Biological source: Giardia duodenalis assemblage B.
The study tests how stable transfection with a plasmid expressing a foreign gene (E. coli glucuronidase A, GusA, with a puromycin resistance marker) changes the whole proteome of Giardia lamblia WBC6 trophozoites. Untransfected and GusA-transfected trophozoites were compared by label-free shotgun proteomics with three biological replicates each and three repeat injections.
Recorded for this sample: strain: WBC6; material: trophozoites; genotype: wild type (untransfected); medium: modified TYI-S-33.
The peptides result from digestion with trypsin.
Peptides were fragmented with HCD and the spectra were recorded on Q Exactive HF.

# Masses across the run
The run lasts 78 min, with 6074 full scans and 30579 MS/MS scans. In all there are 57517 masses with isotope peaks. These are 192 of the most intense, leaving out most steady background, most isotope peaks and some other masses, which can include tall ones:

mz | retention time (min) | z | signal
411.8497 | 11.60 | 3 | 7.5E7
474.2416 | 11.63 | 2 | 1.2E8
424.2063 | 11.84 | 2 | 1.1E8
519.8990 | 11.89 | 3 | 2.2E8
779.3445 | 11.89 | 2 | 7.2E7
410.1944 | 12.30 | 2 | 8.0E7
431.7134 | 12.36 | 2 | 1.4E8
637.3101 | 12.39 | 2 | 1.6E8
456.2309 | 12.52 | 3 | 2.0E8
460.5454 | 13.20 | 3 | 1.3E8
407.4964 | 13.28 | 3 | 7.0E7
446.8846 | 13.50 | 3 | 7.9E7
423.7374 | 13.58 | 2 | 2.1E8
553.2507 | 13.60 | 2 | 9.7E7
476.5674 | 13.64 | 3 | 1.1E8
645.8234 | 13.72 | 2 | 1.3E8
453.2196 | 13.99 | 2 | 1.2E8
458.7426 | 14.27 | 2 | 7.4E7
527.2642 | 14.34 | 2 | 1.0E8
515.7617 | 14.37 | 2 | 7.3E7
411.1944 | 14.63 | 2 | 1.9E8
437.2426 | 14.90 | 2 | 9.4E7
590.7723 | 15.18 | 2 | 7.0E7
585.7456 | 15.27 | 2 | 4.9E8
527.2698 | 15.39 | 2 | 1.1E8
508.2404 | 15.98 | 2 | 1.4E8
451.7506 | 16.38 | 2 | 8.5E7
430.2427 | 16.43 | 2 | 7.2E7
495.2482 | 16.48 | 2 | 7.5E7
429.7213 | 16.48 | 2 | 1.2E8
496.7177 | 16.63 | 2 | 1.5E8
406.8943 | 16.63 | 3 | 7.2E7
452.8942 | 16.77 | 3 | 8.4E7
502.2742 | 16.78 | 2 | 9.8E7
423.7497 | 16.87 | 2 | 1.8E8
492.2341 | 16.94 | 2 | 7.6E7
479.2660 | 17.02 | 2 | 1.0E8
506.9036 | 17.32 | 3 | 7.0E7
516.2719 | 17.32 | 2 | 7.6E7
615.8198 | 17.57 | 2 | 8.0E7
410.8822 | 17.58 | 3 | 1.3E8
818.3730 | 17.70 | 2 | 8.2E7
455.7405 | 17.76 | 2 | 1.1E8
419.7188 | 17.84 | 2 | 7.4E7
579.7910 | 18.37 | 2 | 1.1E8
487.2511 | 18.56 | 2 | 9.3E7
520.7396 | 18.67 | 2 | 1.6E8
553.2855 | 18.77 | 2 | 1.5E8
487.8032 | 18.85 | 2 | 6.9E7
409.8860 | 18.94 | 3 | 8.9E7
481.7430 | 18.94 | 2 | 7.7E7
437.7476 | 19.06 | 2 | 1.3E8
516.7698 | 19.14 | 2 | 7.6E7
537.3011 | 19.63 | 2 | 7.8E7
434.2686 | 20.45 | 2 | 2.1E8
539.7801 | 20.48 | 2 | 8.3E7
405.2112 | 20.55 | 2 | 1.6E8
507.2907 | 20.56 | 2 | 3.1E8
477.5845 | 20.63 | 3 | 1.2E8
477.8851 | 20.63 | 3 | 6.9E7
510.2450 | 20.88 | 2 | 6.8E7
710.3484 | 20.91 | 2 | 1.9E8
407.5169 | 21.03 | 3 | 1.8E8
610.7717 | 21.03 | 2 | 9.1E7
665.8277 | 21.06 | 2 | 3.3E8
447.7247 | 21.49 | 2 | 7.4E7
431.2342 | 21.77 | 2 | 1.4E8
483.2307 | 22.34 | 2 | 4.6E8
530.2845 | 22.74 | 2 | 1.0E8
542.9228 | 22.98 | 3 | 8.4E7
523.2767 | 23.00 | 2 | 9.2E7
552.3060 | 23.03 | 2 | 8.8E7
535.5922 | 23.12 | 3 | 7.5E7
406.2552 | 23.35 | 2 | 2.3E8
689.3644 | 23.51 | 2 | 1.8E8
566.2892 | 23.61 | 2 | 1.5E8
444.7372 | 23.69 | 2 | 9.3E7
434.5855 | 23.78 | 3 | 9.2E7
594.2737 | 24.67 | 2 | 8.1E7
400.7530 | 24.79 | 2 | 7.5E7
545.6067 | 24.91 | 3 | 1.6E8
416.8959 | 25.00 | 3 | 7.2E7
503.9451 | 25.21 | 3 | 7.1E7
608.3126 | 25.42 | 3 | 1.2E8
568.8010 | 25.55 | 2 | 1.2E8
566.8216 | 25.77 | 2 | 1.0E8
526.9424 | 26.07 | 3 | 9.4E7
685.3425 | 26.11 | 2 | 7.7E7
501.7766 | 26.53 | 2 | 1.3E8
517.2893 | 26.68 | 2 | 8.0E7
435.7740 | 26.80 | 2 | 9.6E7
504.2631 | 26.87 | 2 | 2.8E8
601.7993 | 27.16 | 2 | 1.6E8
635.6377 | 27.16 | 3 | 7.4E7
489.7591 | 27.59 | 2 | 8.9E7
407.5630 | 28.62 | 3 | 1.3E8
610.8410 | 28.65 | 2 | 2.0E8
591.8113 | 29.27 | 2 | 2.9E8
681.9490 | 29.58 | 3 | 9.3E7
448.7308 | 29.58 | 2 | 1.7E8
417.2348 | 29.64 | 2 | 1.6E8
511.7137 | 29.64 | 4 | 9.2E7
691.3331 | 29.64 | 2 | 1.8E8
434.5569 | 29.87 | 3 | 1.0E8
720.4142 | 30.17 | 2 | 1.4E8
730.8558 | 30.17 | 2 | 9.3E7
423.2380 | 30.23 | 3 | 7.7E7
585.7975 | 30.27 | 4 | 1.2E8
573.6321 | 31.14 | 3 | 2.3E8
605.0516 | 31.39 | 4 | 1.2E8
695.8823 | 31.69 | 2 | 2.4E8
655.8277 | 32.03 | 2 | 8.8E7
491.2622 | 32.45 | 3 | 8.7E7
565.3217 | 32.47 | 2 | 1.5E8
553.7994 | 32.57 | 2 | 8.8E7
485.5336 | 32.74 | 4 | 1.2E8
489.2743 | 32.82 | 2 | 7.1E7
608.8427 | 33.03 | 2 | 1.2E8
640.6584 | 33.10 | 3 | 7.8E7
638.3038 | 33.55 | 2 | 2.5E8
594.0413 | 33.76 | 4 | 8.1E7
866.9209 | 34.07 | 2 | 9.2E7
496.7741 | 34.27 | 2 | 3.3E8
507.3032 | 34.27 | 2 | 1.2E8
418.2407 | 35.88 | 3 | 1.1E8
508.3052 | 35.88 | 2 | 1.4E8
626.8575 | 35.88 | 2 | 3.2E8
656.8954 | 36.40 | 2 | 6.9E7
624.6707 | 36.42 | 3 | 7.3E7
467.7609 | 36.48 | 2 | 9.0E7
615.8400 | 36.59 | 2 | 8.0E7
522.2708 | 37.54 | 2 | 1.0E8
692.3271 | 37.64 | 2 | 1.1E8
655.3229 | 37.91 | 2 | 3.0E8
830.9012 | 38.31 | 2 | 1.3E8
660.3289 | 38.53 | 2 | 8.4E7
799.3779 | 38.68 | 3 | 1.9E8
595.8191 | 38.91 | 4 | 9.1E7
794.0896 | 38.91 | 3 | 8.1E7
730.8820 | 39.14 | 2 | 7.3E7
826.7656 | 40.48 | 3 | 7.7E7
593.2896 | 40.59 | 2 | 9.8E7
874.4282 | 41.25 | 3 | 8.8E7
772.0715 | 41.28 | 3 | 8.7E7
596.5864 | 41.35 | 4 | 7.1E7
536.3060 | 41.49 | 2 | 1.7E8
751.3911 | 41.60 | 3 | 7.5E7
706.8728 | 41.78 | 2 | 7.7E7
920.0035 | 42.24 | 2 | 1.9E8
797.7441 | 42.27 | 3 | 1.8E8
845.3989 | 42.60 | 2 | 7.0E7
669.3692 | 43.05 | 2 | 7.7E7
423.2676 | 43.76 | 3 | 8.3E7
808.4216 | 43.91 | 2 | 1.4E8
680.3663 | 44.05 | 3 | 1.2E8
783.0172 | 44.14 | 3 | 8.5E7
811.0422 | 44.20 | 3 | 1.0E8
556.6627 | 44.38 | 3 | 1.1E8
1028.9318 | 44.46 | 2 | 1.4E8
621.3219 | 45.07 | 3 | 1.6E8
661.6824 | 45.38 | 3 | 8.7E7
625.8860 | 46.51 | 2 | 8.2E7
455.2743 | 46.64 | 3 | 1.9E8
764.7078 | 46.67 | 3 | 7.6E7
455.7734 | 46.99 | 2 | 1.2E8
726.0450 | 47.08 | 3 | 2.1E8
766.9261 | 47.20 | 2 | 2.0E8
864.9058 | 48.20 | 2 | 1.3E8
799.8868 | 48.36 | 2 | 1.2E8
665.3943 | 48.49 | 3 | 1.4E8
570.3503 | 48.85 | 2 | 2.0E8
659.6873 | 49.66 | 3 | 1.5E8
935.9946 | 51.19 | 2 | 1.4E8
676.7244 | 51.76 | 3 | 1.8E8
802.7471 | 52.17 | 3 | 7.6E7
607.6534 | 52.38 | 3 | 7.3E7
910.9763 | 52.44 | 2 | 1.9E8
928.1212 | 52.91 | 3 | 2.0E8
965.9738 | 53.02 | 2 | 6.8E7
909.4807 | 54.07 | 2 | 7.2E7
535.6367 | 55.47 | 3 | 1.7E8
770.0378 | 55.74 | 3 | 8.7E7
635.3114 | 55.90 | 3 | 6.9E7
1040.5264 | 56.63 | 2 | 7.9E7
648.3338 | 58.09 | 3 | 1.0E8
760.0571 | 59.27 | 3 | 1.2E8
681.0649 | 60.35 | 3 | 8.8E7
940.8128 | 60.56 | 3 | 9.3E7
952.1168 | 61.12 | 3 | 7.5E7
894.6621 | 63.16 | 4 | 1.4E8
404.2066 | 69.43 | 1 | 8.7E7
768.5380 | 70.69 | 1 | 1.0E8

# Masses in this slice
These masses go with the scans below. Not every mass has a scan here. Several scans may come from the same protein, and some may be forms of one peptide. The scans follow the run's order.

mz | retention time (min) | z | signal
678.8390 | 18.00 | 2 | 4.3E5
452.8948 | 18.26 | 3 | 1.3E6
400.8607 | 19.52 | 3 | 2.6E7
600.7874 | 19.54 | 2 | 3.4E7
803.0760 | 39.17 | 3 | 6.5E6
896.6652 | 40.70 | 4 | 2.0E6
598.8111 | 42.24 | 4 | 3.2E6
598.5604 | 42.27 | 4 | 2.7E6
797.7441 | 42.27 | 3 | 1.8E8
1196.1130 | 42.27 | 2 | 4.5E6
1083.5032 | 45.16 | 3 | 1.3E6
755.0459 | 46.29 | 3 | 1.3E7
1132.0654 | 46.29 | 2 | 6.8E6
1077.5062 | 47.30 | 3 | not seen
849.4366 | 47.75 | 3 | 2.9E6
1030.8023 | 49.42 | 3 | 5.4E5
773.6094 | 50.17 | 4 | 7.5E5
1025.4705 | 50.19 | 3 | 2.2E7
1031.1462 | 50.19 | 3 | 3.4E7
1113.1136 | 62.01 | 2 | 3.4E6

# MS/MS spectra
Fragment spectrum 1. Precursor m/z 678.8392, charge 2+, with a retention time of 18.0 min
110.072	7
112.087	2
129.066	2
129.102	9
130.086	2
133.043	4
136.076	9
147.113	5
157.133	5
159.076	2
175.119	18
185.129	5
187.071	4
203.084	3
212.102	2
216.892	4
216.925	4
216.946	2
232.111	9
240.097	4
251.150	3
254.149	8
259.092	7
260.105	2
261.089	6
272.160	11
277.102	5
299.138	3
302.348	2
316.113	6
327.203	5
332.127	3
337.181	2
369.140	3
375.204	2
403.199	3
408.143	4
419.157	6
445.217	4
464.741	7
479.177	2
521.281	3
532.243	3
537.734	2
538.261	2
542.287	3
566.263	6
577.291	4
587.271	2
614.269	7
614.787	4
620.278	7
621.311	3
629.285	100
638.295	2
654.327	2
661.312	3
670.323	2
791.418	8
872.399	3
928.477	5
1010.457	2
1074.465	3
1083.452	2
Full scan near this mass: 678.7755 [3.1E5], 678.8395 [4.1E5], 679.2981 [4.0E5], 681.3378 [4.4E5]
Matches:
1. DAELHITGGC[Carbamidomethyl]KR | 0.99
Protein: Glyceraldehyde-3-phosphate dehydrogenase (QR46_3453, A0A132NR14)
Labelled peaks: {"175.119": "y1", "577.291": "y5", "791.418": "y7", "928.477": "y8", "464.741": "y8^2", "521.281": "y9^2", "187.071": "b2", "316.113": "b3", "566.263": "b5", "661.312": "y6-NH3", "159.076": "a2", "538.261": "a5", "670.323": "precursor-NH3^2", "254.149": "internal-ITG-H2O", "272.160": "internal-ITG", "110.072": "immonium H", "112.087": "immonium R-NH3", "133.043": "immonium C(cam)"}

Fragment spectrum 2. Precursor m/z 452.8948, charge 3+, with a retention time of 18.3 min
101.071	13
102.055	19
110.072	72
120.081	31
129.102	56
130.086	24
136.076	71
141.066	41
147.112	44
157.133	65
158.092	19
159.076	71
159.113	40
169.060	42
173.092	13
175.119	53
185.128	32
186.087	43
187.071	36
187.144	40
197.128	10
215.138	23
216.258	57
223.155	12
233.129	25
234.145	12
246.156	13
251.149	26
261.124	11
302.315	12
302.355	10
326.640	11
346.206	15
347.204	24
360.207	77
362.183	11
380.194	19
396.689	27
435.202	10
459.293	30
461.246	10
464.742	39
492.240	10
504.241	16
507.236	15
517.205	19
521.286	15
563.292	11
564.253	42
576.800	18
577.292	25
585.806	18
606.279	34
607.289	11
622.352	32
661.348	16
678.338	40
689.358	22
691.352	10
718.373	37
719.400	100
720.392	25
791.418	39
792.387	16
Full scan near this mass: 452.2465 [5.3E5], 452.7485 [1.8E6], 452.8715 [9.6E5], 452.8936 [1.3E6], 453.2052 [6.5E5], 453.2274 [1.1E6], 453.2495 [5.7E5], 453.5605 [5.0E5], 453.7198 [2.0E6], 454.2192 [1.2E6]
The same neutral mass as scan 1, at another charge and at about the same time. Recurring here: that scan's b2, y1, y5, y7, y8^2 and y9^2.
Matches:
1. DAELHITGGC[Carbamidomethyl]KR | 0.99
Protein: Glyceraldehyde-3-phosphate dehydrogenase (QR46_3453, A0A132NR14)
Labelled peaks: {"175.119": "y1", "577.292": "y5", "678.338": "y6", "791.418": "y7", "464.742": "y8^2", "521.286": "y9^2", "585.806": "y10^2", "187.071": "b2", "158.092": "y1-NH3", "576.800": "y10-H2O^2", "169.060": "b2-H2O", "159.076": "a2", "362.183": "internal-ELH-H2O", "380.194": "internal-ELH", "102.055": "immonium E", "110.072": "immonium H"}

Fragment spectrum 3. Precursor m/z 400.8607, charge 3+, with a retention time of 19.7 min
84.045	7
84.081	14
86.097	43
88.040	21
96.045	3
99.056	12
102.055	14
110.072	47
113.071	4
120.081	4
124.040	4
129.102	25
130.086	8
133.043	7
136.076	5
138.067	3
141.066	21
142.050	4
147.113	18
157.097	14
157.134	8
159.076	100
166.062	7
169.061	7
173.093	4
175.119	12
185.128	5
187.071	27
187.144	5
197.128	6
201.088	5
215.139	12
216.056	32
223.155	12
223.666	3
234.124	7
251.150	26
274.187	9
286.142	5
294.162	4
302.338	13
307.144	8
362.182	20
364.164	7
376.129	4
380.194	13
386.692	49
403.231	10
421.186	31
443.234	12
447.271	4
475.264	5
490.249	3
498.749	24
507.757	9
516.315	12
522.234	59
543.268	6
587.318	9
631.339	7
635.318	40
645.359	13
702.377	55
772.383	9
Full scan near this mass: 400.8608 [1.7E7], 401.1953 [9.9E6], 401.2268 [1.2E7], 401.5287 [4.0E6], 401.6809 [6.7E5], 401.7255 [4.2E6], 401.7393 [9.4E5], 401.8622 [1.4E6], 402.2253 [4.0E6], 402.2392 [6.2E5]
Against scan 2, the neutral mass is about 156.10 Da lighter. Recurring here: that scan's b2. Moved by the same mass, divided by the ion's charge: that scan's y5 to 421.186 (y4 here), y6 to 522.234 (y5 here), y7 to 635.318 (y6 here), y8^2 to 386.692 (y7^2 here), y9^2 to 443.234 (y8^2 here).
Matches:
1. DAELHITGGC[Carbamidomethyl]K | 0.99
Protein: Glyceraldehyde-3-phosphate dehydrogenase (QR46_3453, A0A132NR14)
Labelled peaks: {"147.113": "y1", "307.144": "y2", "364.164": "y3", "421.186": "y4", "522.234": "y5", "635.318": "y6", "772.383": "y7", "386.692": "y7^2", "443.234": "y8^2", "507.757": "y9^2", "543.268": "y10^2", "187.071": "b2", "129.102": "y1-H2O", "130.086": "y1-NH3", "498.749": "y9-H2O^2", "169.061": "b2-H2O", "88.040": "a1", "159.076": "a2", "173.093": "internal-AE-CO", "187.144": "internal-IT-CO", "197.128": "internal-IT-H2O", "201.088": "internal-AE", "215.139": "internal-IT", "223.155": "internal-LH-CO", "251.150": "internal-LH", "362.182": "internal-ELH-H2O", "376.129": "internal-TGGC[Carbamidomethyl]", "380.194": "internal-ELH", "84.045": "immonium E-H2O", "84.081": "immonium K-NH3", "86.097": "immonium L/I", "102.055": "immonium E", "110.072": "immonium H", "133.043": "immonium C(cam)"}

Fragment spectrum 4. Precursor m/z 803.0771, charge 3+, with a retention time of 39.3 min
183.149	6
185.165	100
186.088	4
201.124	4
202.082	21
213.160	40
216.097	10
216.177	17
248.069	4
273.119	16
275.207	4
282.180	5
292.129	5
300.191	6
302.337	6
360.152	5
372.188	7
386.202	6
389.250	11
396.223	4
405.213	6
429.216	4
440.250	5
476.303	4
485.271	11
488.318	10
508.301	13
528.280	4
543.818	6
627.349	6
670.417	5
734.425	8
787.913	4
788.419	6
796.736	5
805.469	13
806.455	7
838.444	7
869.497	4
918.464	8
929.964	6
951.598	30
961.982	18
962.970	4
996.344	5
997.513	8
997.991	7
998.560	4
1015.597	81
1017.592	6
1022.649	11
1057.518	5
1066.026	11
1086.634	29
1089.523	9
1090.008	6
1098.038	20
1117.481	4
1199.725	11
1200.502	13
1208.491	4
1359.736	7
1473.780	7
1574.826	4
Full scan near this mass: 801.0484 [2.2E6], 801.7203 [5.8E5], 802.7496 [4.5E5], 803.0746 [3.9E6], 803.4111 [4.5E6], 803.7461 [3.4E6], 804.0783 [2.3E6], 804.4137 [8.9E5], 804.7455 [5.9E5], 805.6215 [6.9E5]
Matches:
1. VISNASC[Carbamidomethyl]TTNC[Carbamidomethyl]LAPLAM[Oxidation]VVNKK | 0.99
Protein: Glyceraldehyde-3-phosphate dehydrogenase (QR46_3453, A0A132NR14)
Labelled peaks: {"275.207": "y2", "389.250": "y3", "488.318": "y4", "734.425": "y6", "805.469": "y7", "1015.597": "y9", "508.301": "y9^2", "1086.634": "y10", "543.818": "y10^2", "1199.725": "y11", "1359.736": "y12", "1473.780": "y13", "1574.826": "y14", "787.913": "y14^2", "838.444": "y15^2", "918.464": "y16^2", "961.982": "y17^2", "997.513": "y18^2", "1098.038": "y20^2", "213.160": "b2", "300.191": "b3", "485.271": "b5", "1208.491": "b11", "788.419": "y7-NH3", "951.598": "y9-CH4SO", "998.560": "y9-NH3", "476.303": "y9-CH4SO^2", "1066.026": "y20-CH4SO^2", "1089.523": "y20-NH3^2", "282.180": "b3-H2O", "396.223": "b4-H2O", "185.165": "a2", "186.088": "internal-NA", "201.124": "internal-IS", "202.082": "internal-SN", "216.097": "internal-TN", "248.069": "internal-SC[Carbamidomethyl]", "273.119": "internal-SNA", "360.152": "internal-SNAS", "386.202": "internal-ISNA", "429.216": "internal-PLAM[Oxidation]", "528.280": "internal-PLAM[Oxidation]V", "627.349": "internal-PLAM[Oxidation]VV"}

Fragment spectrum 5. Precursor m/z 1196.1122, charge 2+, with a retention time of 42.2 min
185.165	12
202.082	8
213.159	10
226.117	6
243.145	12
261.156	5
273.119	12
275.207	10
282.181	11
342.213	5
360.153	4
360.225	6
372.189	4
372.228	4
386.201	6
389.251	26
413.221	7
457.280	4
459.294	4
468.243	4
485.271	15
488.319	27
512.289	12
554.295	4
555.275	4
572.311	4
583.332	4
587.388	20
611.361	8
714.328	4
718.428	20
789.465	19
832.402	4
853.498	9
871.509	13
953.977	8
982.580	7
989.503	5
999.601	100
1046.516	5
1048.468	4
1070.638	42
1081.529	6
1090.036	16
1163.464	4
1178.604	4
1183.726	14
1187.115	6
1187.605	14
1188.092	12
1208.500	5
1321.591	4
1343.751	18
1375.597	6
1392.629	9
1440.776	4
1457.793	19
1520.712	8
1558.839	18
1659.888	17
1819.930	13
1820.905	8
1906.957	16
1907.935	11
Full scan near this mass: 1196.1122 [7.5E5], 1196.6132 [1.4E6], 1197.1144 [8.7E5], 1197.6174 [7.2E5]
Relative to scan 4, this peptide measures about 16.00 Da lighter. The peaks in common include scan 4's b2, b5, b11, y2, y3 and y4. Moved by the same mass: that scan's y6 to 718.428, y7 to 789.465, y9 to 999.601, y10 to 1070.638, y11 to 1183.726.
Matches:
1. VISNASC[Carbamidomethyl]TTNC[Carbamidomethyl]LAPLAMVVNKK | 0.99
Protein: Glyceraldehyde-3-phosphate dehydrogenase (QR46_3453, A0A132NR14)
Labelled peaks: {"275.207": "y2", "389.251": "y3", "488.319": "y4", "587.388": "y5", "718.428": "y6", "789.465": "y7", "999.601": "y9", "1070.638": "y10", "1183.726": "y11", "1343.751": "y12", "1457.793": "y13", "1558.839": "y14", "1659.888": "y15", "1819.930": "y16", "1906.957": "y17", "953.977": "y17^2", "989.503": "y18^2", "1046.516": "y19^2", "1090.036": "y20^2", "213.159": "b2", "485.271": "b5", "1048.468": "b10", "1208.500": "b11", "1321.591": "b12", "1392.629": "b13", "372.228": "y3-NH3", "982.580": "y9-NH3", "1440.776": "y13-NH3", "1081.529": "y20-NH3^2", "282.181": "b3-H2O", "468.243": "b5-NH3", "554.295": "b6-H2O", "555.275": "b6-NH3", "714.328": "b7-H2O", "1375.597": "b13-NH3", "185.165": "a2", "1187.115": "precursor-H2O^2", "1187.605": "precursor-NH3^2", "202.082": "internal-SN", "243.145": "internal-NK", "273.119": "internal-SNA", "342.213": "internal-VNK", "360.153": "internal-SNAS", "386.201": "internal-ISNA", "413.221": "internal-PLAM", "512.289": "internal-PLAMV", "611.361": "internal-PLAMVV"}

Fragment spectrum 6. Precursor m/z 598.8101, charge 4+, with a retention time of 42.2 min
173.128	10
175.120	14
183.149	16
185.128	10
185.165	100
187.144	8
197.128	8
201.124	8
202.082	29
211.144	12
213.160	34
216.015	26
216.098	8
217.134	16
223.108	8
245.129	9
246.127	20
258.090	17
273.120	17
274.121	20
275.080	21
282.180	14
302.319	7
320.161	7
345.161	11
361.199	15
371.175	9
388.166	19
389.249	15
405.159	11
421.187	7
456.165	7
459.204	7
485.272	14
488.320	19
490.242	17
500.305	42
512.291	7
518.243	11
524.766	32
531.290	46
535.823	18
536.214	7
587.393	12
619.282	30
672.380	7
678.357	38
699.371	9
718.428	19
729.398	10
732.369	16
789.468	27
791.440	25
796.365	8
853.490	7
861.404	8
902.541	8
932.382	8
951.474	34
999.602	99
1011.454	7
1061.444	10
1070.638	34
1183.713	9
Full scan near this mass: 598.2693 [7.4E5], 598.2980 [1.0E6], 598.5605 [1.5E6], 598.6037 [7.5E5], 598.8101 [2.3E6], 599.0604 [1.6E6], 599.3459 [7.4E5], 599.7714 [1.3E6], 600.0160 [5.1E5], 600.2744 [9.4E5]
Matches:
1. VISNASC[Carbamidomethyl]TTNC[Carbamidomethyl]LAPLAMVVNKK picked at isotope +1 | 0.98
Protein: Glyceraldehyde-3-phosphate dehydrogenase (QR46_3453, A0A132NR14)
Labelled peaks: {"389.249": "y3", "488.320": "y4", "587.393": "y5", "718.428": "y6", "789.468": "y7", "902.541": "y8", "999.602": "y9", "500.305": "y9^2", "1070.638": "y10", "535.823": "y10^2", "1183.713": "y11", "672.380": "y12^2", "729.398": "y13^2", "213.160": "b2", "485.272": "b5", "282.180": "b3-H2O", "185.165": "a2", "173.128": "internal-IS-CO", "183.149": "internal-PL-CO", "185.128": "internal-LA", "201.124": "internal-IS", "202.082": "internal-SN", "211.144": "internal-PL", "216.098": "internal-TN", "246.127": "internal-C[Carbamidomethyl]L-CO", "273.120": "internal-SNA", "274.121": "internal-C[Carbamidomethyl]L", "275.080": "internal-NC[Carbamidomethyl]", "345.161": "internal-C[Carbamidomethyl]LA", "388.166": "internal-NC[Carbamidomethyl]L", "459.204": "internal-NC[Carbamidomethyl]LA", "512.291": "internal-PLAMV"}

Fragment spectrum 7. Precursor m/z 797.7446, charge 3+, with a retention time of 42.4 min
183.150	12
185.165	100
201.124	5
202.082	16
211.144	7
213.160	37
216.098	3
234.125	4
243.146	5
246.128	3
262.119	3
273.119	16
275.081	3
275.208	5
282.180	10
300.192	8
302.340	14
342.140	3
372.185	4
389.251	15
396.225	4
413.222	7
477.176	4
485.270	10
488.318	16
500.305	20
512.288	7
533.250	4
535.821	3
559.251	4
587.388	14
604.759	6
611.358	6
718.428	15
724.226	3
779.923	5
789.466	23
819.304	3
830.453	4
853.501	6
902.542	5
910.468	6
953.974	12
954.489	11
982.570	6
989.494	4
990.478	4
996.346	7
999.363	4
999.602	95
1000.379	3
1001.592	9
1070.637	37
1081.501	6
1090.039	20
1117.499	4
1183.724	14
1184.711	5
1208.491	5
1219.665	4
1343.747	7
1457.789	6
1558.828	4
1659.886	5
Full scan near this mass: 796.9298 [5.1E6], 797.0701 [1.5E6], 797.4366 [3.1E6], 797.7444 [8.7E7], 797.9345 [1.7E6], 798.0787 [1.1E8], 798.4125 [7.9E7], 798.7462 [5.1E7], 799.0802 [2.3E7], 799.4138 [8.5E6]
The same neutral mass as scan 5, at another charge and at about the same time. Shared peaks include that scan's y11, y12, y13, y14, y15, y17^2, y18^2 and y20^2.
Matches:
1. VISNASC[Carbamidomethyl]TTNC[Carbamidomethyl]LAPLAMVVNKK | 0.99
Protein: Glyceraldehyde-3-phosphate dehydrogenase (QR46_3453, A0A132NR14)
Labelled peaks: {"275.208": "y2", "389.251": "y3", "488.318": "y4", "587.388": "y5", "718.428": "y6", "789.466": "y7", "902.542": "y8", "999.602": "y9", "500.305": "y9^2", "1070.637": "y10", "535.821": "y10^2", "1183.724": "y11", "1343.747": "y12", "1457.789": "y13", "1558.828": "y14", "779.923": "y14^2", "1659.886": "y15", "830.453": "y15^2", "910.468": "y16^2", "953.974": "y17^2", "989.494": "y18^2", "1090.039": "y20^2", "213.160": "b2", "300.192": "b3", "485.270": "b5", "1208.491": "b11", "982.570": "y9-NH3", "282.180": "b3-H2O", "396.225": "b4-H2O", "185.165": "a2", "183.150": "internal-PL-CO", "201.124": "internal-IS", "202.082": "internal-SN", "211.144": "internal-PL", "216.098": "internal-TN", "243.146": "internal-NK", "273.119": "internal-SNA", "275.081": "internal-NC[Carbamidomethyl]", "413.222": "internal-PLAM", "477.176": "internal-C[Carbamidomethyl]TTN", "512.288": "internal-PLAMV", "611.358": "internal-PLAMVV"}

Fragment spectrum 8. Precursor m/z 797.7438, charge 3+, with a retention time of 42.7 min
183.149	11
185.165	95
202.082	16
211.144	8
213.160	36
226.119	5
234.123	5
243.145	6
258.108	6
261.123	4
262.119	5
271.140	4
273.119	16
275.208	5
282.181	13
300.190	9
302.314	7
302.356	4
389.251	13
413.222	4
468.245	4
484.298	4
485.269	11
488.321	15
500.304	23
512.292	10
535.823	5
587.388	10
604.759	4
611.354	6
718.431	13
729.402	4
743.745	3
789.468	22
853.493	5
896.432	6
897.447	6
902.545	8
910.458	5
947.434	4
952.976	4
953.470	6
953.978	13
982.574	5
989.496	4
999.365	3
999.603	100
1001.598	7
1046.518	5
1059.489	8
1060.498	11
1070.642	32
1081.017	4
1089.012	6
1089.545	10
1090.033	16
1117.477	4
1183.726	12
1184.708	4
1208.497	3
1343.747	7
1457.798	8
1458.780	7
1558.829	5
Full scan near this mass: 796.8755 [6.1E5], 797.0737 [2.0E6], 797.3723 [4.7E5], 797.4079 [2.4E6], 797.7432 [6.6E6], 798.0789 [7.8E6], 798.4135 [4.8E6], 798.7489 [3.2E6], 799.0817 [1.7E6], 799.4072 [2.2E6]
Same neutral mass as scan 5, in a different charge state. Recurring here: scan 5's y11, y12, y13, y14, y17^2, y18^2, y19^2 and y20^2.
Matches:
1. VISNASC[Carbamidomethyl]TTNC[Carbamidomethyl]LAPLAMVVNKK | 0.99
Protein: Glyceraldehyde-3-phosphate dehydrogenase (QR46_3453, A0A132NR14)
Labelled peaks: {"275.208": "y2", "389.251": "y3", "488.321": "y4", "587.388": "y5", "718.431": "y6", "789.468": "y7", "902.545": "y8", "999.603": "y9", "500.304": "y9^2", "1070.642": "y10", "535.823": "y10^2", "1183.726": "y11", "1343.747": "y12", "1457.798": "y13", "729.402": "y13^2", "1558.829": "y14", "910.458": "y16^2", "953.978": "y17^2", "989.496": "y18^2", "1046.518": "y19^2", "1090.033": "y20^2", "213.160": "b2", "300.190": "b3", "485.269": "b5", "1208.497": "b11", "982.574": "y9-NH3", "1081.017": "y20-H2O^2", "282.181": "b3-H2O", "468.245": "b5-NH3", "185.165": "a2", "183.149": "internal-PL-CO", "202.082": "internal-SN", "211.144": "internal-PL", "243.145": "internal-NK", "273.119": "internal-SNA", "413.222": "internal-PLAM", "512.292": "internal-PLAMV", "611.354": "internal-PLAMVV"}

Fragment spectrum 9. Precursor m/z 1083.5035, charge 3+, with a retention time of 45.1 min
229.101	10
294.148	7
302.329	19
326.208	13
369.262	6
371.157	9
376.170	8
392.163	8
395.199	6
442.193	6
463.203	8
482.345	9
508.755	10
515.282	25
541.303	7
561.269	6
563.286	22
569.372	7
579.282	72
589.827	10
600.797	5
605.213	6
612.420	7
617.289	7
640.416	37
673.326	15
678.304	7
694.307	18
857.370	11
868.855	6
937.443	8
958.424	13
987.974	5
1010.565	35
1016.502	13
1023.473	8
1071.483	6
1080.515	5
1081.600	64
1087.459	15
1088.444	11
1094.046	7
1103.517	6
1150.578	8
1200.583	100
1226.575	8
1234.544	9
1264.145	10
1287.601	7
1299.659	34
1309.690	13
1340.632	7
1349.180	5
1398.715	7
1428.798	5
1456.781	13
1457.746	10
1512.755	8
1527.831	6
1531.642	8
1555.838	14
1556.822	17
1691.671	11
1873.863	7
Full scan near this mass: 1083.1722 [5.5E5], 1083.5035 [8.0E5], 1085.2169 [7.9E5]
Matches:
1. RVIISAPSADAPMFVC[Carbamidomethyl]GC[Carbamidomethyl]NLETYDPSTM[Oxidation]K picked at isotope +2 | 0.99
Protein: Glyceraldehyde-3-phosphate dehydrogenase (QR46_3453, A0A132NR14)
Labelled peaks: {"294.148": "y2", "395.199": "y3", "579.282": "y5", "694.307": "y6", "857.370": "y7", "958.424": "y8", "1087.459": "y9", "1531.642": "y13", "1691.671": "y14", "369.262": "b3", "482.345": "b4", "569.372": "b5", "640.416": "b6", "1010.565": "b10", "1081.600": "b11", "541.303": "b11^2", "589.827": "b12^2", "1309.690": "b13", "1456.781": "b14", "1555.838": "b15", "1080.515": "b20^2", "515.282": "y5-CH4SO", "561.269": "y5-H2O", "612.420": "a6", "1527.831": "a15", "229.101": "internal-PM", "371.157": "internal-PSAD", "376.170": "internal-PMF", "442.193": "internal-PSADA"}

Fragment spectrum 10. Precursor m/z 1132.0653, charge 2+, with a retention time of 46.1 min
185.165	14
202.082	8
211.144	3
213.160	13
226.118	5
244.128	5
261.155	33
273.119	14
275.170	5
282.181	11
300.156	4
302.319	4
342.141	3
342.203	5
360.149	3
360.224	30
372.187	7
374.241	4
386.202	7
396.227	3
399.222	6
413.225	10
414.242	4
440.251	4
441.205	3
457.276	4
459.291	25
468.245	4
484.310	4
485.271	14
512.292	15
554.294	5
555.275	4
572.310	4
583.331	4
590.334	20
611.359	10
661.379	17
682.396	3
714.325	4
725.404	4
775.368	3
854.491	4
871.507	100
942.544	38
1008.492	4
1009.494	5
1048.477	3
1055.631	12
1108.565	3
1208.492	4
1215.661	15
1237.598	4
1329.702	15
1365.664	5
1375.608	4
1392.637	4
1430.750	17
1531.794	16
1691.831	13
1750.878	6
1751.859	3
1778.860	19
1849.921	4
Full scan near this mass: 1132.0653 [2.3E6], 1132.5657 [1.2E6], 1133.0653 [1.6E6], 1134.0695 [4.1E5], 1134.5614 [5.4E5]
Against scan 8, the neutral mass is about 128.09 Da lighter. The peaks in common include that scan's b2, b5 and b11. Shifted by that mass: scan 8's y3 to 261.155 (y2 here), y4 to 360.224 (y3 here), y5 to 459.291 (y4 here), y6 to 590.334 (y5 here), y7 to 661.379 (y6 here).
Matches:
1. VISNASC[Carbamidomethyl]TTNC[Carbamidomethyl]LAPLAMVVNK | 0.99
Protein: Glyceraldehyde-3-phosphate dehydrogenase (QR46_3453, A0A132NR14)
Labelled peaks: {"261.155": "y2", "360.224": "y3", "459.291": "y4", "590.334": "y5", "661.379": "y6", "871.507": "y8", "942.544": "y9", "1055.631": "y10", "1215.661": "y11", "1329.702": "y12", "1430.750": "y13", "1531.794": "y14", "1691.831": "y15", "1778.860": "y16", "213.160": "b2", "485.271": "b5", "572.310": "b6", "1048.477": "b10", "1208.492": "b11", "1392.637": "b13", "244.128": "y2-NH3", "854.491": "y8-NH3", "282.181": "b3-H2O", "396.227": "b4-H2O", "468.245": "b5-NH3", "554.294": "b6-H2O", "555.275": "b6-NH3", "714.325": "b7-H2O", "1375.608": "b13-NH3", "185.165": "a2", "457.276": "a5", "202.082": "internal-SN", "211.144": "internal-PL", "273.119": "internal-SNA", "360.149": "internal-SNAS", "386.202": "internal-ISNA", "413.225": "internal-PLAM", "512.292": "internal-PLAMV", "611.359": "internal-PLAMVV"}

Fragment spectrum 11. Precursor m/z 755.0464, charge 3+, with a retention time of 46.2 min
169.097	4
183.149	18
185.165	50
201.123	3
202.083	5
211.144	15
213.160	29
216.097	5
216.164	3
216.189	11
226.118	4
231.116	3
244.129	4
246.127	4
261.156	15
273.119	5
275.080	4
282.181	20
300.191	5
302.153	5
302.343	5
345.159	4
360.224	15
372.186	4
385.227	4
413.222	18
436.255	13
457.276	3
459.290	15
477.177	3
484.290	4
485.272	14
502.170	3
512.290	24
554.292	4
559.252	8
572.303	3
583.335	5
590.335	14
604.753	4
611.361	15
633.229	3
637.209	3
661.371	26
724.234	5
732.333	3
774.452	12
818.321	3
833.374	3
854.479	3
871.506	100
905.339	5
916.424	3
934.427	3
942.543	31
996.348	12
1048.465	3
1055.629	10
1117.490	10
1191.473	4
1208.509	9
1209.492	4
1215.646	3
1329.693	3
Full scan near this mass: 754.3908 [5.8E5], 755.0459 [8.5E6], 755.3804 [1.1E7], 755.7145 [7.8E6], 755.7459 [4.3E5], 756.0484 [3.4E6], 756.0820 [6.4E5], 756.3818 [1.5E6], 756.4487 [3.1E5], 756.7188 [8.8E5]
The same neutral mass as scan 10, at another charge and at about the same time. Shared peaks include that scan's y4, y5, y6, y8, y9, y10, y11 and y12.
Matches:
1. VISNASC[Carbamidomethyl]TTNC[Carbamidomethyl]LAPLAMVVNK | 0.99
Protein: Glyceraldehyde-3-phosphate dehydrogenase (QR46_3453, A0A132NR14)
Labelled peaks: {"261.156": "y2", "360.224": "y3", "459.290": "y4", "590.335": "y5", "661.371": "y6", "774.452": "y7", "871.506": "y8", "436.255": "y8^2", "942.543": "y9", "1055.629": "y10", "1215.646": "y11", "1329.693": "y12", "213.160": "b2", "300.191": "b3", "485.272": "b5", "572.303": "b6", "732.333": "b7", "833.374": "b8", "934.427": "b9", "1048.465": "b10", "1208.509": "b11", "244.129": "y2-NH3", "854.479": "y8-NH3", "282.181": "b3-H2O", "554.292": "b6-H2O", "916.424": "b9-H2O", "1191.473": "b11-NH3", "185.165": "a2", "457.276": "a5", "169.097": "internal-AP", "183.149": "internal-PL-CO", "201.123": "internal-IS", "202.083": "internal-SN", "211.144": "internal-PL", "216.097": "internal-TN", "231.116": "internal-MV", "273.119": "internal-SNA", "275.080": "internal-NC[Carbamidomethyl]", "302.153": "internal-AMV", "345.159": "internal-C[Carbamidomethyl]LA", "413.222": "internal-PLAM", "477.177": "internal-C[Carbamidomethyl]TTN", "512.290": "internal-PLAMV", "611.361": "internal-PLAMVV"}

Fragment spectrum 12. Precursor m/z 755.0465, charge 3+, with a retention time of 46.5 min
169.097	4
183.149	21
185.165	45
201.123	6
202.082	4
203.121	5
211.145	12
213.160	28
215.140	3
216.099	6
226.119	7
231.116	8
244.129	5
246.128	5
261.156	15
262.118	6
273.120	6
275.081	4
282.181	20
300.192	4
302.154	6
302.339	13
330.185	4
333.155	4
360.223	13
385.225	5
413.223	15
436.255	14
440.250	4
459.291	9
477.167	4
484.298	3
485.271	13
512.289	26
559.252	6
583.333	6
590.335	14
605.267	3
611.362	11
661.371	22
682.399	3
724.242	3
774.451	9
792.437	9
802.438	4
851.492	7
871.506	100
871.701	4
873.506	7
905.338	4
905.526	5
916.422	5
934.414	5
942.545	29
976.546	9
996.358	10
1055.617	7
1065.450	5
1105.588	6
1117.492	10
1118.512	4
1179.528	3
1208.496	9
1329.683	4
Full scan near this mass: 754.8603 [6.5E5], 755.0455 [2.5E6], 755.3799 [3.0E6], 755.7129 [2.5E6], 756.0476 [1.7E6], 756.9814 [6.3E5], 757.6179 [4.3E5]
Same precursor as scan 11 and at about the same time. Shared peaks include that scan's y5, y6, y7, y8, y8^2, y9, y10 and y12.
Matches:
1. VISNASC[Carbamidomethyl]TTNC[Carbamidomethyl]LAPLAMVVNK | 0.99
Protein: Glyceraldehyde-3-phosphate dehydrogenase (QR46_3453, A0A132NR14)
Labelled peaks: {"261.156": "y2", "360.223": "y3", "459.291": "y4", "590.335": "y5", "661.371": "y6", "774.451": "y7", "871.506": "y8", "436.255": "y8^2", "942.545": "y9", "1055.617": "y10", "1329.683": "y12", "213.160": "b2", "300.192": "b3", "485.271": "b5", "934.414": "b9", "1208.496": "b11", "244.129": "y2-NH3", "282.181": "b3-H2O", "916.422": "b9-H2O", "185.165": "a2", "169.097": "internal-AP", "183.149": "internal-PL-CO", "201.123": "internal-IS", "202.082": "internal-SN", "203.121": "internal-MV-CO", "211.145": "internal-PL", "216.099": "internal-TN", "231.116": "internal-MV", "273.120": "internal-SNA", "275.081": "internal-NC[Carbamidomethyl]", "302.154": "internal-AMV", "330.185": "internal-MVV", "413.223": "internal-PLAM", "512.289": "internal-PLAMV", "611.362": "internal-PLAMVV"}

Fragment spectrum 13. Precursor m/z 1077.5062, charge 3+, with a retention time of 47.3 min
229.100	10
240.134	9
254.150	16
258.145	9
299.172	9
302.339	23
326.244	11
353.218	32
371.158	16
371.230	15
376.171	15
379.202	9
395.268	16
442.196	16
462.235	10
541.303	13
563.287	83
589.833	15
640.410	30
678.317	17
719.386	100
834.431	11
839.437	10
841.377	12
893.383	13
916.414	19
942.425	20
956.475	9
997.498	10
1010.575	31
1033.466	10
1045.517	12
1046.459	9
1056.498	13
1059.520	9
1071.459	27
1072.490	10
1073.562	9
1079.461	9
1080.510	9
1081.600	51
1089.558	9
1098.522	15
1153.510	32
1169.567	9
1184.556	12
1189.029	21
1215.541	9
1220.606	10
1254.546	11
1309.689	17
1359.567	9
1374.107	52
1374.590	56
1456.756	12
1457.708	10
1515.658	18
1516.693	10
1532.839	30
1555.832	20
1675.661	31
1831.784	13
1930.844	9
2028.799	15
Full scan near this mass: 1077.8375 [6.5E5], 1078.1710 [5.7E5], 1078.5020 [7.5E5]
Matches:
1. RVIISAPSADAPMFVC[Carbamidomethyl]GC[Carbamidomethyl]NLETYDPSTMK | 0.99
Protein: Glyceraldehyde-3-phosphate dehydrogenase (QR46_3453, A0A132NR14)
Labelled peaks: {"379.202": "y3", "563.287": "y5", "678.317": "y6", "841.377": "y7", "942.425": "y8", "1071.459": "y9", "1184.556": "y10", "1515.658": "y13", "1675.661": "y14", "640.410": "b6", "1010.575": "b10", "1081.600": "b11", "541.303": "b11^2", "589.833": "b12^2", "1309.689": "b13", "1456.756": "b14", "1555.832": "b15", "1080.510": "b20^2", "326.244": "internal-VII", "371.158": "internal-PSAD", "376.171": "internal-PMF", "442.196": "internal-PSADA"}

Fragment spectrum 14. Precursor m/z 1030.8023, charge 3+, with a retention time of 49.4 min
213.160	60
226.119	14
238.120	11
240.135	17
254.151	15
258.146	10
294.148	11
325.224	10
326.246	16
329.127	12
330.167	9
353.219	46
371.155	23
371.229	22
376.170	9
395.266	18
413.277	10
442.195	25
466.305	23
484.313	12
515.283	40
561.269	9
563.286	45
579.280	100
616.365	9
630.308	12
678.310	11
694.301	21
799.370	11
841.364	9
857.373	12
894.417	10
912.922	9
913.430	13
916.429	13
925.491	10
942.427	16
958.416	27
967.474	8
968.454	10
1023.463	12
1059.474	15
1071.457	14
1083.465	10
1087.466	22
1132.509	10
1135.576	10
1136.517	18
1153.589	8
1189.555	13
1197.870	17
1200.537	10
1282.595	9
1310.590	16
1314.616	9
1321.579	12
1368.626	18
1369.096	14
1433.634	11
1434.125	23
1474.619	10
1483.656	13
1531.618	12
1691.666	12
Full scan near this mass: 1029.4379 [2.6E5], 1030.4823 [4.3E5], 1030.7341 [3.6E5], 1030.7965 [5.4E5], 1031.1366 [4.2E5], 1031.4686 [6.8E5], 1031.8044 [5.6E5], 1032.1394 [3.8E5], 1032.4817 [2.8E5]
Matches:
1. VIISAPSADAPMFVC[Carbamidomethyl]GC[Carbamidomethyl]NLETYDPSTM[Oxidation]K | 0.99
Protein: Glyceraldehyde-3-phosphate dehydrogenase (QR46_3453, A0A132NR14)
Labelled peaks: {"294.148": "y2", "579.280": "y5", "694.301": "y6", "857.373": "y7", "958.416": "y8", "1087.466": "y9", "1200.537": "y10", "1474.619": "y12", "1531.618": "y13", "1691.666": "y14", "1083.465": "y18^2", "213.160": "b2", "326.246": "b3", "413.277": "b4", "484.313": "b5", "925.491": "b10", "1153.589": "b12", "515.283": "y5-CH4SO", "561.269": "y5-H2O", "630.308": "y6-CH4SO", "894.417": "y8-CH4SO", "1023.463": "y9-CH4SO", "395.266": "b4-H2O", "466.305": "b5-H2O", "1135.576": "b12-H2O", "371.155": "internal-PSAD", "376.170": "internal-PMF", "442.195": "internal-PSADA"}

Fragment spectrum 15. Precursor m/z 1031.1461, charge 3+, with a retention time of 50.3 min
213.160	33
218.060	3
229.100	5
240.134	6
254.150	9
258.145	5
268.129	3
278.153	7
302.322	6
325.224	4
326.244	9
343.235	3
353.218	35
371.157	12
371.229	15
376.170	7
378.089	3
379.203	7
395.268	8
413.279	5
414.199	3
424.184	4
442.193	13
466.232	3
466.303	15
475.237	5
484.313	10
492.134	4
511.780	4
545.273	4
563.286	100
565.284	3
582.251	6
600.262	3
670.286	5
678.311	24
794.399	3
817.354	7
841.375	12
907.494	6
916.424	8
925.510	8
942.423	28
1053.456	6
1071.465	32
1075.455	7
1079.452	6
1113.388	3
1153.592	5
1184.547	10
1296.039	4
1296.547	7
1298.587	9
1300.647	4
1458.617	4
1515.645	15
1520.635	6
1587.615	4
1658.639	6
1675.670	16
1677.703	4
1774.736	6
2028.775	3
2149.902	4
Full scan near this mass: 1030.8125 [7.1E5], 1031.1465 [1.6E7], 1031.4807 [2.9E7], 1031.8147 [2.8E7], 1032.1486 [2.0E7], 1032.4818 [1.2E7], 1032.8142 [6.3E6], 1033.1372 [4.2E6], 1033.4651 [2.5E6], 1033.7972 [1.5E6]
Matches:
1. VIISAPSADAPM[Oxidation]FVC[Carbamidomethyl]GC[Carbamidomethyl]NLETYDPSTMK picked at isotope +1 | 0.90
Protein: Glyceraldehyde-3-phosphate dehydrogenase (QR46_3453, A0A132NR14)
Labelled peaks: {"278.153": "y2", "379.203": "y3", "466.232": "y4", "563.286": "y5", "678.311": "y6", "841.375": "y7", "942.423": "y8", "1071.465": "y9", "1184.547": "y10", "1298.587": "y11", "1458.617": "y12", "1515.645": "y13", "1675.670": "y14", "1774.736": "y15", "213.160": "b2", "326.244": "b3", "413.279": "b4", "484.313": "b5", "545.273": "y5-H2O", "1053.456": "y9-H2O", "1658.639": "y14-NH3", "395.268": "b4-H2O", "466.303": "b5-H2O", "907.494": "b10-H2O", "218.060": "internal-C[Carbamidomethyl]G", "371.157": "internal-PSAD", "378.089": "internal-C[Carbamidomethyl]GC[Carbamidomethyl]", "442.193": "internal-PSADA", "492.134": "internal-C[Carbamidomethyl]GC[Carbamidomethyl]N"}

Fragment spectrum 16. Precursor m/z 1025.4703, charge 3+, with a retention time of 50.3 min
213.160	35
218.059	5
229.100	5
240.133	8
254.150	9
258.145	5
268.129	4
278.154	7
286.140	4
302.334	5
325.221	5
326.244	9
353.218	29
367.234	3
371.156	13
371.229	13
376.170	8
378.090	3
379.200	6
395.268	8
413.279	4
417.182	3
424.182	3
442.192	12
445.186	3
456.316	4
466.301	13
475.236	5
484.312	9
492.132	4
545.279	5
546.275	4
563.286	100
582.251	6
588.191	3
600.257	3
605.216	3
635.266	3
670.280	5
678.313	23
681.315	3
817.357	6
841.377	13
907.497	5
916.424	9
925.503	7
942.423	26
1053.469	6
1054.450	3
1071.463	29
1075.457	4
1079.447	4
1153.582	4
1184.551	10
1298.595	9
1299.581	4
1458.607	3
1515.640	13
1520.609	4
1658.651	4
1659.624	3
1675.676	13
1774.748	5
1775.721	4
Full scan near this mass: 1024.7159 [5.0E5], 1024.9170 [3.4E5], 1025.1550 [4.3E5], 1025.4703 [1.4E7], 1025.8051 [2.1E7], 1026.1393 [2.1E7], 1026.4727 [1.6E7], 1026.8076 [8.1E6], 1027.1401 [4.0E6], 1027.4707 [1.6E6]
Relative to scan 14, this peptide measures about 16.00 Da lighter. Recurring here: that scan's b2, b3, b4, b5, b10 and b12. Shifted by that mass: scan 14's y2 to 278.154, y5 to 563.286, y6 to 678.313, y7 to 841.377, y8 to 942.423.
Matches:
1. VIISAPSADAPMFVC[Carbamidomethyl]GC[Carbamidomethyl]NLETYDPSTMK | 0.99
Protein: Glyceraldehyde-3-phosphate dehydrogenase (QR46_3453, A0A132NR14)
Labelled peaks: {"278.154": "y2", "379.200": "y3", "563.286": "y5", "678.313": "y6", "841.377": "y7", "942.423": "y8", "1071.463": "y9", "1184.551": "y10", "1298.595": "y11", "1515.640": "y13", "1675.676": "y14", "1774.748": "y15", "1075.457": "y18^2", "213.160": "b2", "326.244": "b3", "413.279": "b4", "484.312": "b5", "925.503": "b10", "1153.582": "b12", "545.279": "y5-H2O", "1658.651": "y14-NH3", "395.268": "b4-H2O", "466.301": "b5-H2O", "907.497": "b10-H2O", "456.316": "a5", "218.059": "internal-C[Carbamidomethyl]G", "229.100": "internal-PM", "268.129": "internal-PST-H2O", "286.140": "internal-PST", "371.156": "internal-PSAD", "376.170": "internal-PMF", "378.090": "internal-C[Carbamidomethyl]GC[Carbamidomethyl]", "417.182": "internal-PSTM", "442.192": "internal-PSADA", "445.186": "internal-GC[Carbamidomethyl]NL", "475.236": "internal-PMFV", "492.132": "internal-C[Carbamidomethyl]GC[Carbamidomethyl]N", "635.266": "internal-PMFVC[Carbamidomethyl]"}

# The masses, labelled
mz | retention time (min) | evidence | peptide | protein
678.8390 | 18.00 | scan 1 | DAELHITGGC[Carbamidomethyl]KR | Glyceraldehyde-3-phosphate dehydrogenase (A0A132NR14)
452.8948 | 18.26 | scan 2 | DAELHITGGC[Carbamidomethyl]KR | Glyceraldehyde-3-phosphate dehydrogenase (A0A132NR14)
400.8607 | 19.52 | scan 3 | DAELHITGGC[Carbamidomethyl]K | Glyceraldehyde-3-phosphate dehydrogenase (A0A132NR14)
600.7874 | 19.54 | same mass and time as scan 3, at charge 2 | DAELHITGGC[Carbamidomethyl]K | Glyceraldehyde-3-phosphate dehydrogenase (A0A132NR14)
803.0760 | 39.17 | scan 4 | VISNASC[Carbamidomethyl]TTNC[Carbamidomethyl]LAPLAM[Oxidation]VVNKK | Glyceraldehyde-3-phosphate dehydrogenase (A0A132NR14)
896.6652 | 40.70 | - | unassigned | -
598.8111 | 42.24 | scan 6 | VISNASC[Carbamidomethyl]TTNC[Carbamidomethyl]LAPLAMVVNKK picked at isotope +1 | Glyceraldehyde-3-phosphate dehydrogenase (A0A132NR14)
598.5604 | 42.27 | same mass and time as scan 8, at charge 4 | VISNASC[Carbamidomethyl]TTNC[Carbamidomethyl]LAPLAMVVNKK | Glyceraldehyde-3-phosphate dehydrogenase (A0A132NR14)
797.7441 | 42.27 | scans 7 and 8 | VISNASC[Carbamidomethyl]TTNC[Carbamidomethyl]LAPLAMVVNKK | Glyceraldehyde-3-phosphate dehydrogenase (A0A132NR14)
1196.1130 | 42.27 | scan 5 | VISNASC[Carbamidomethyl]TTNC[Carbamidomethyl]LAPLAMVVNKK | Glyceraldehyde-3-phosphate dehydrogenase (A0A132NR14)
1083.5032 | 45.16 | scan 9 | RVIISAPSADAPMFVC[Carbamidomethyl]GC[Carbamidomethyl]NLETYDPSTM[Oxidation]K picked at isotope +2 | Glyceraldehyde-3-phosphate dehydrogenase (A0A132NR14)
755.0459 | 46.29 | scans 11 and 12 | VISNASC[Carbamidomethyl]TTNC[Carbamidomethyl]LAPLAMVVNK | Glyceraldehyde-3-phosphate dehydrogenase (A0A132NR14)
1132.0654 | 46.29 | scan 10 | VISNASC[Carbamidomethyl]TTNC[Carbamidomethyl]LAPLAMVVNK | Glyceraldehyde-3-phosphate dehydrogenase (A0A132NR14)
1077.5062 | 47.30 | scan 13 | RVIISAPSADAPMFVC[Carbamidomethyl]GC[Carbamidomethyl]NLETYDPSTMK | Glyceraldehyde-3-phosphate dehydrogenase (A0A132NR14)
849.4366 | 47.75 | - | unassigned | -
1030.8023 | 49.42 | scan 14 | VIISAPSADAPMFVC[Carbamidomethyl]GC[Carbamidomethyl]NLETYDPSTM[Oxidation]K | Glyceraldehyde-3-phosphate dehydrogenase (A0A132NR14)
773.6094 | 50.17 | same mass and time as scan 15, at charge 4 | VIISAPSADAPM[Oxidation]FVC[Carbamidomethyl]GC[Carbamidomethyl]NLETYDPSTMK picked at isotope +1 | Glyceraldehyde-3-phosphate dehydrogenase (A0A132NR14)
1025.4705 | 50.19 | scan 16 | VIISAPSADAPMFVC[Carbamidomethyl]GC[Carbamidomethyl]NLETYDPSTMK | Glyceraldehyde-3-phosphate dehydrogenase (A0A132NR14)
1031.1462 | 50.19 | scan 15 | VIISAPSADAPM[Oxidation]FVC[Carbamidomethyl]GC[Carbamidomethyl]NLETYDPSTMK picked at isotope +1 | Glyceraldehyde-3-phosphate dehydrogenase (A0A132NR14)
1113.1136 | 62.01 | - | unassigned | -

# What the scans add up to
- Scans 1, 2, 3, 4, 5, 6, 7, 8, 9, 10, 11, 12, 13, 14, 15 and 16: 6 peptides of Glyceraldehyde-3-phosphate dehydrogenase (QR46_3453, A0A132NR14). These scans cover residues 106-167 of its 336 residues.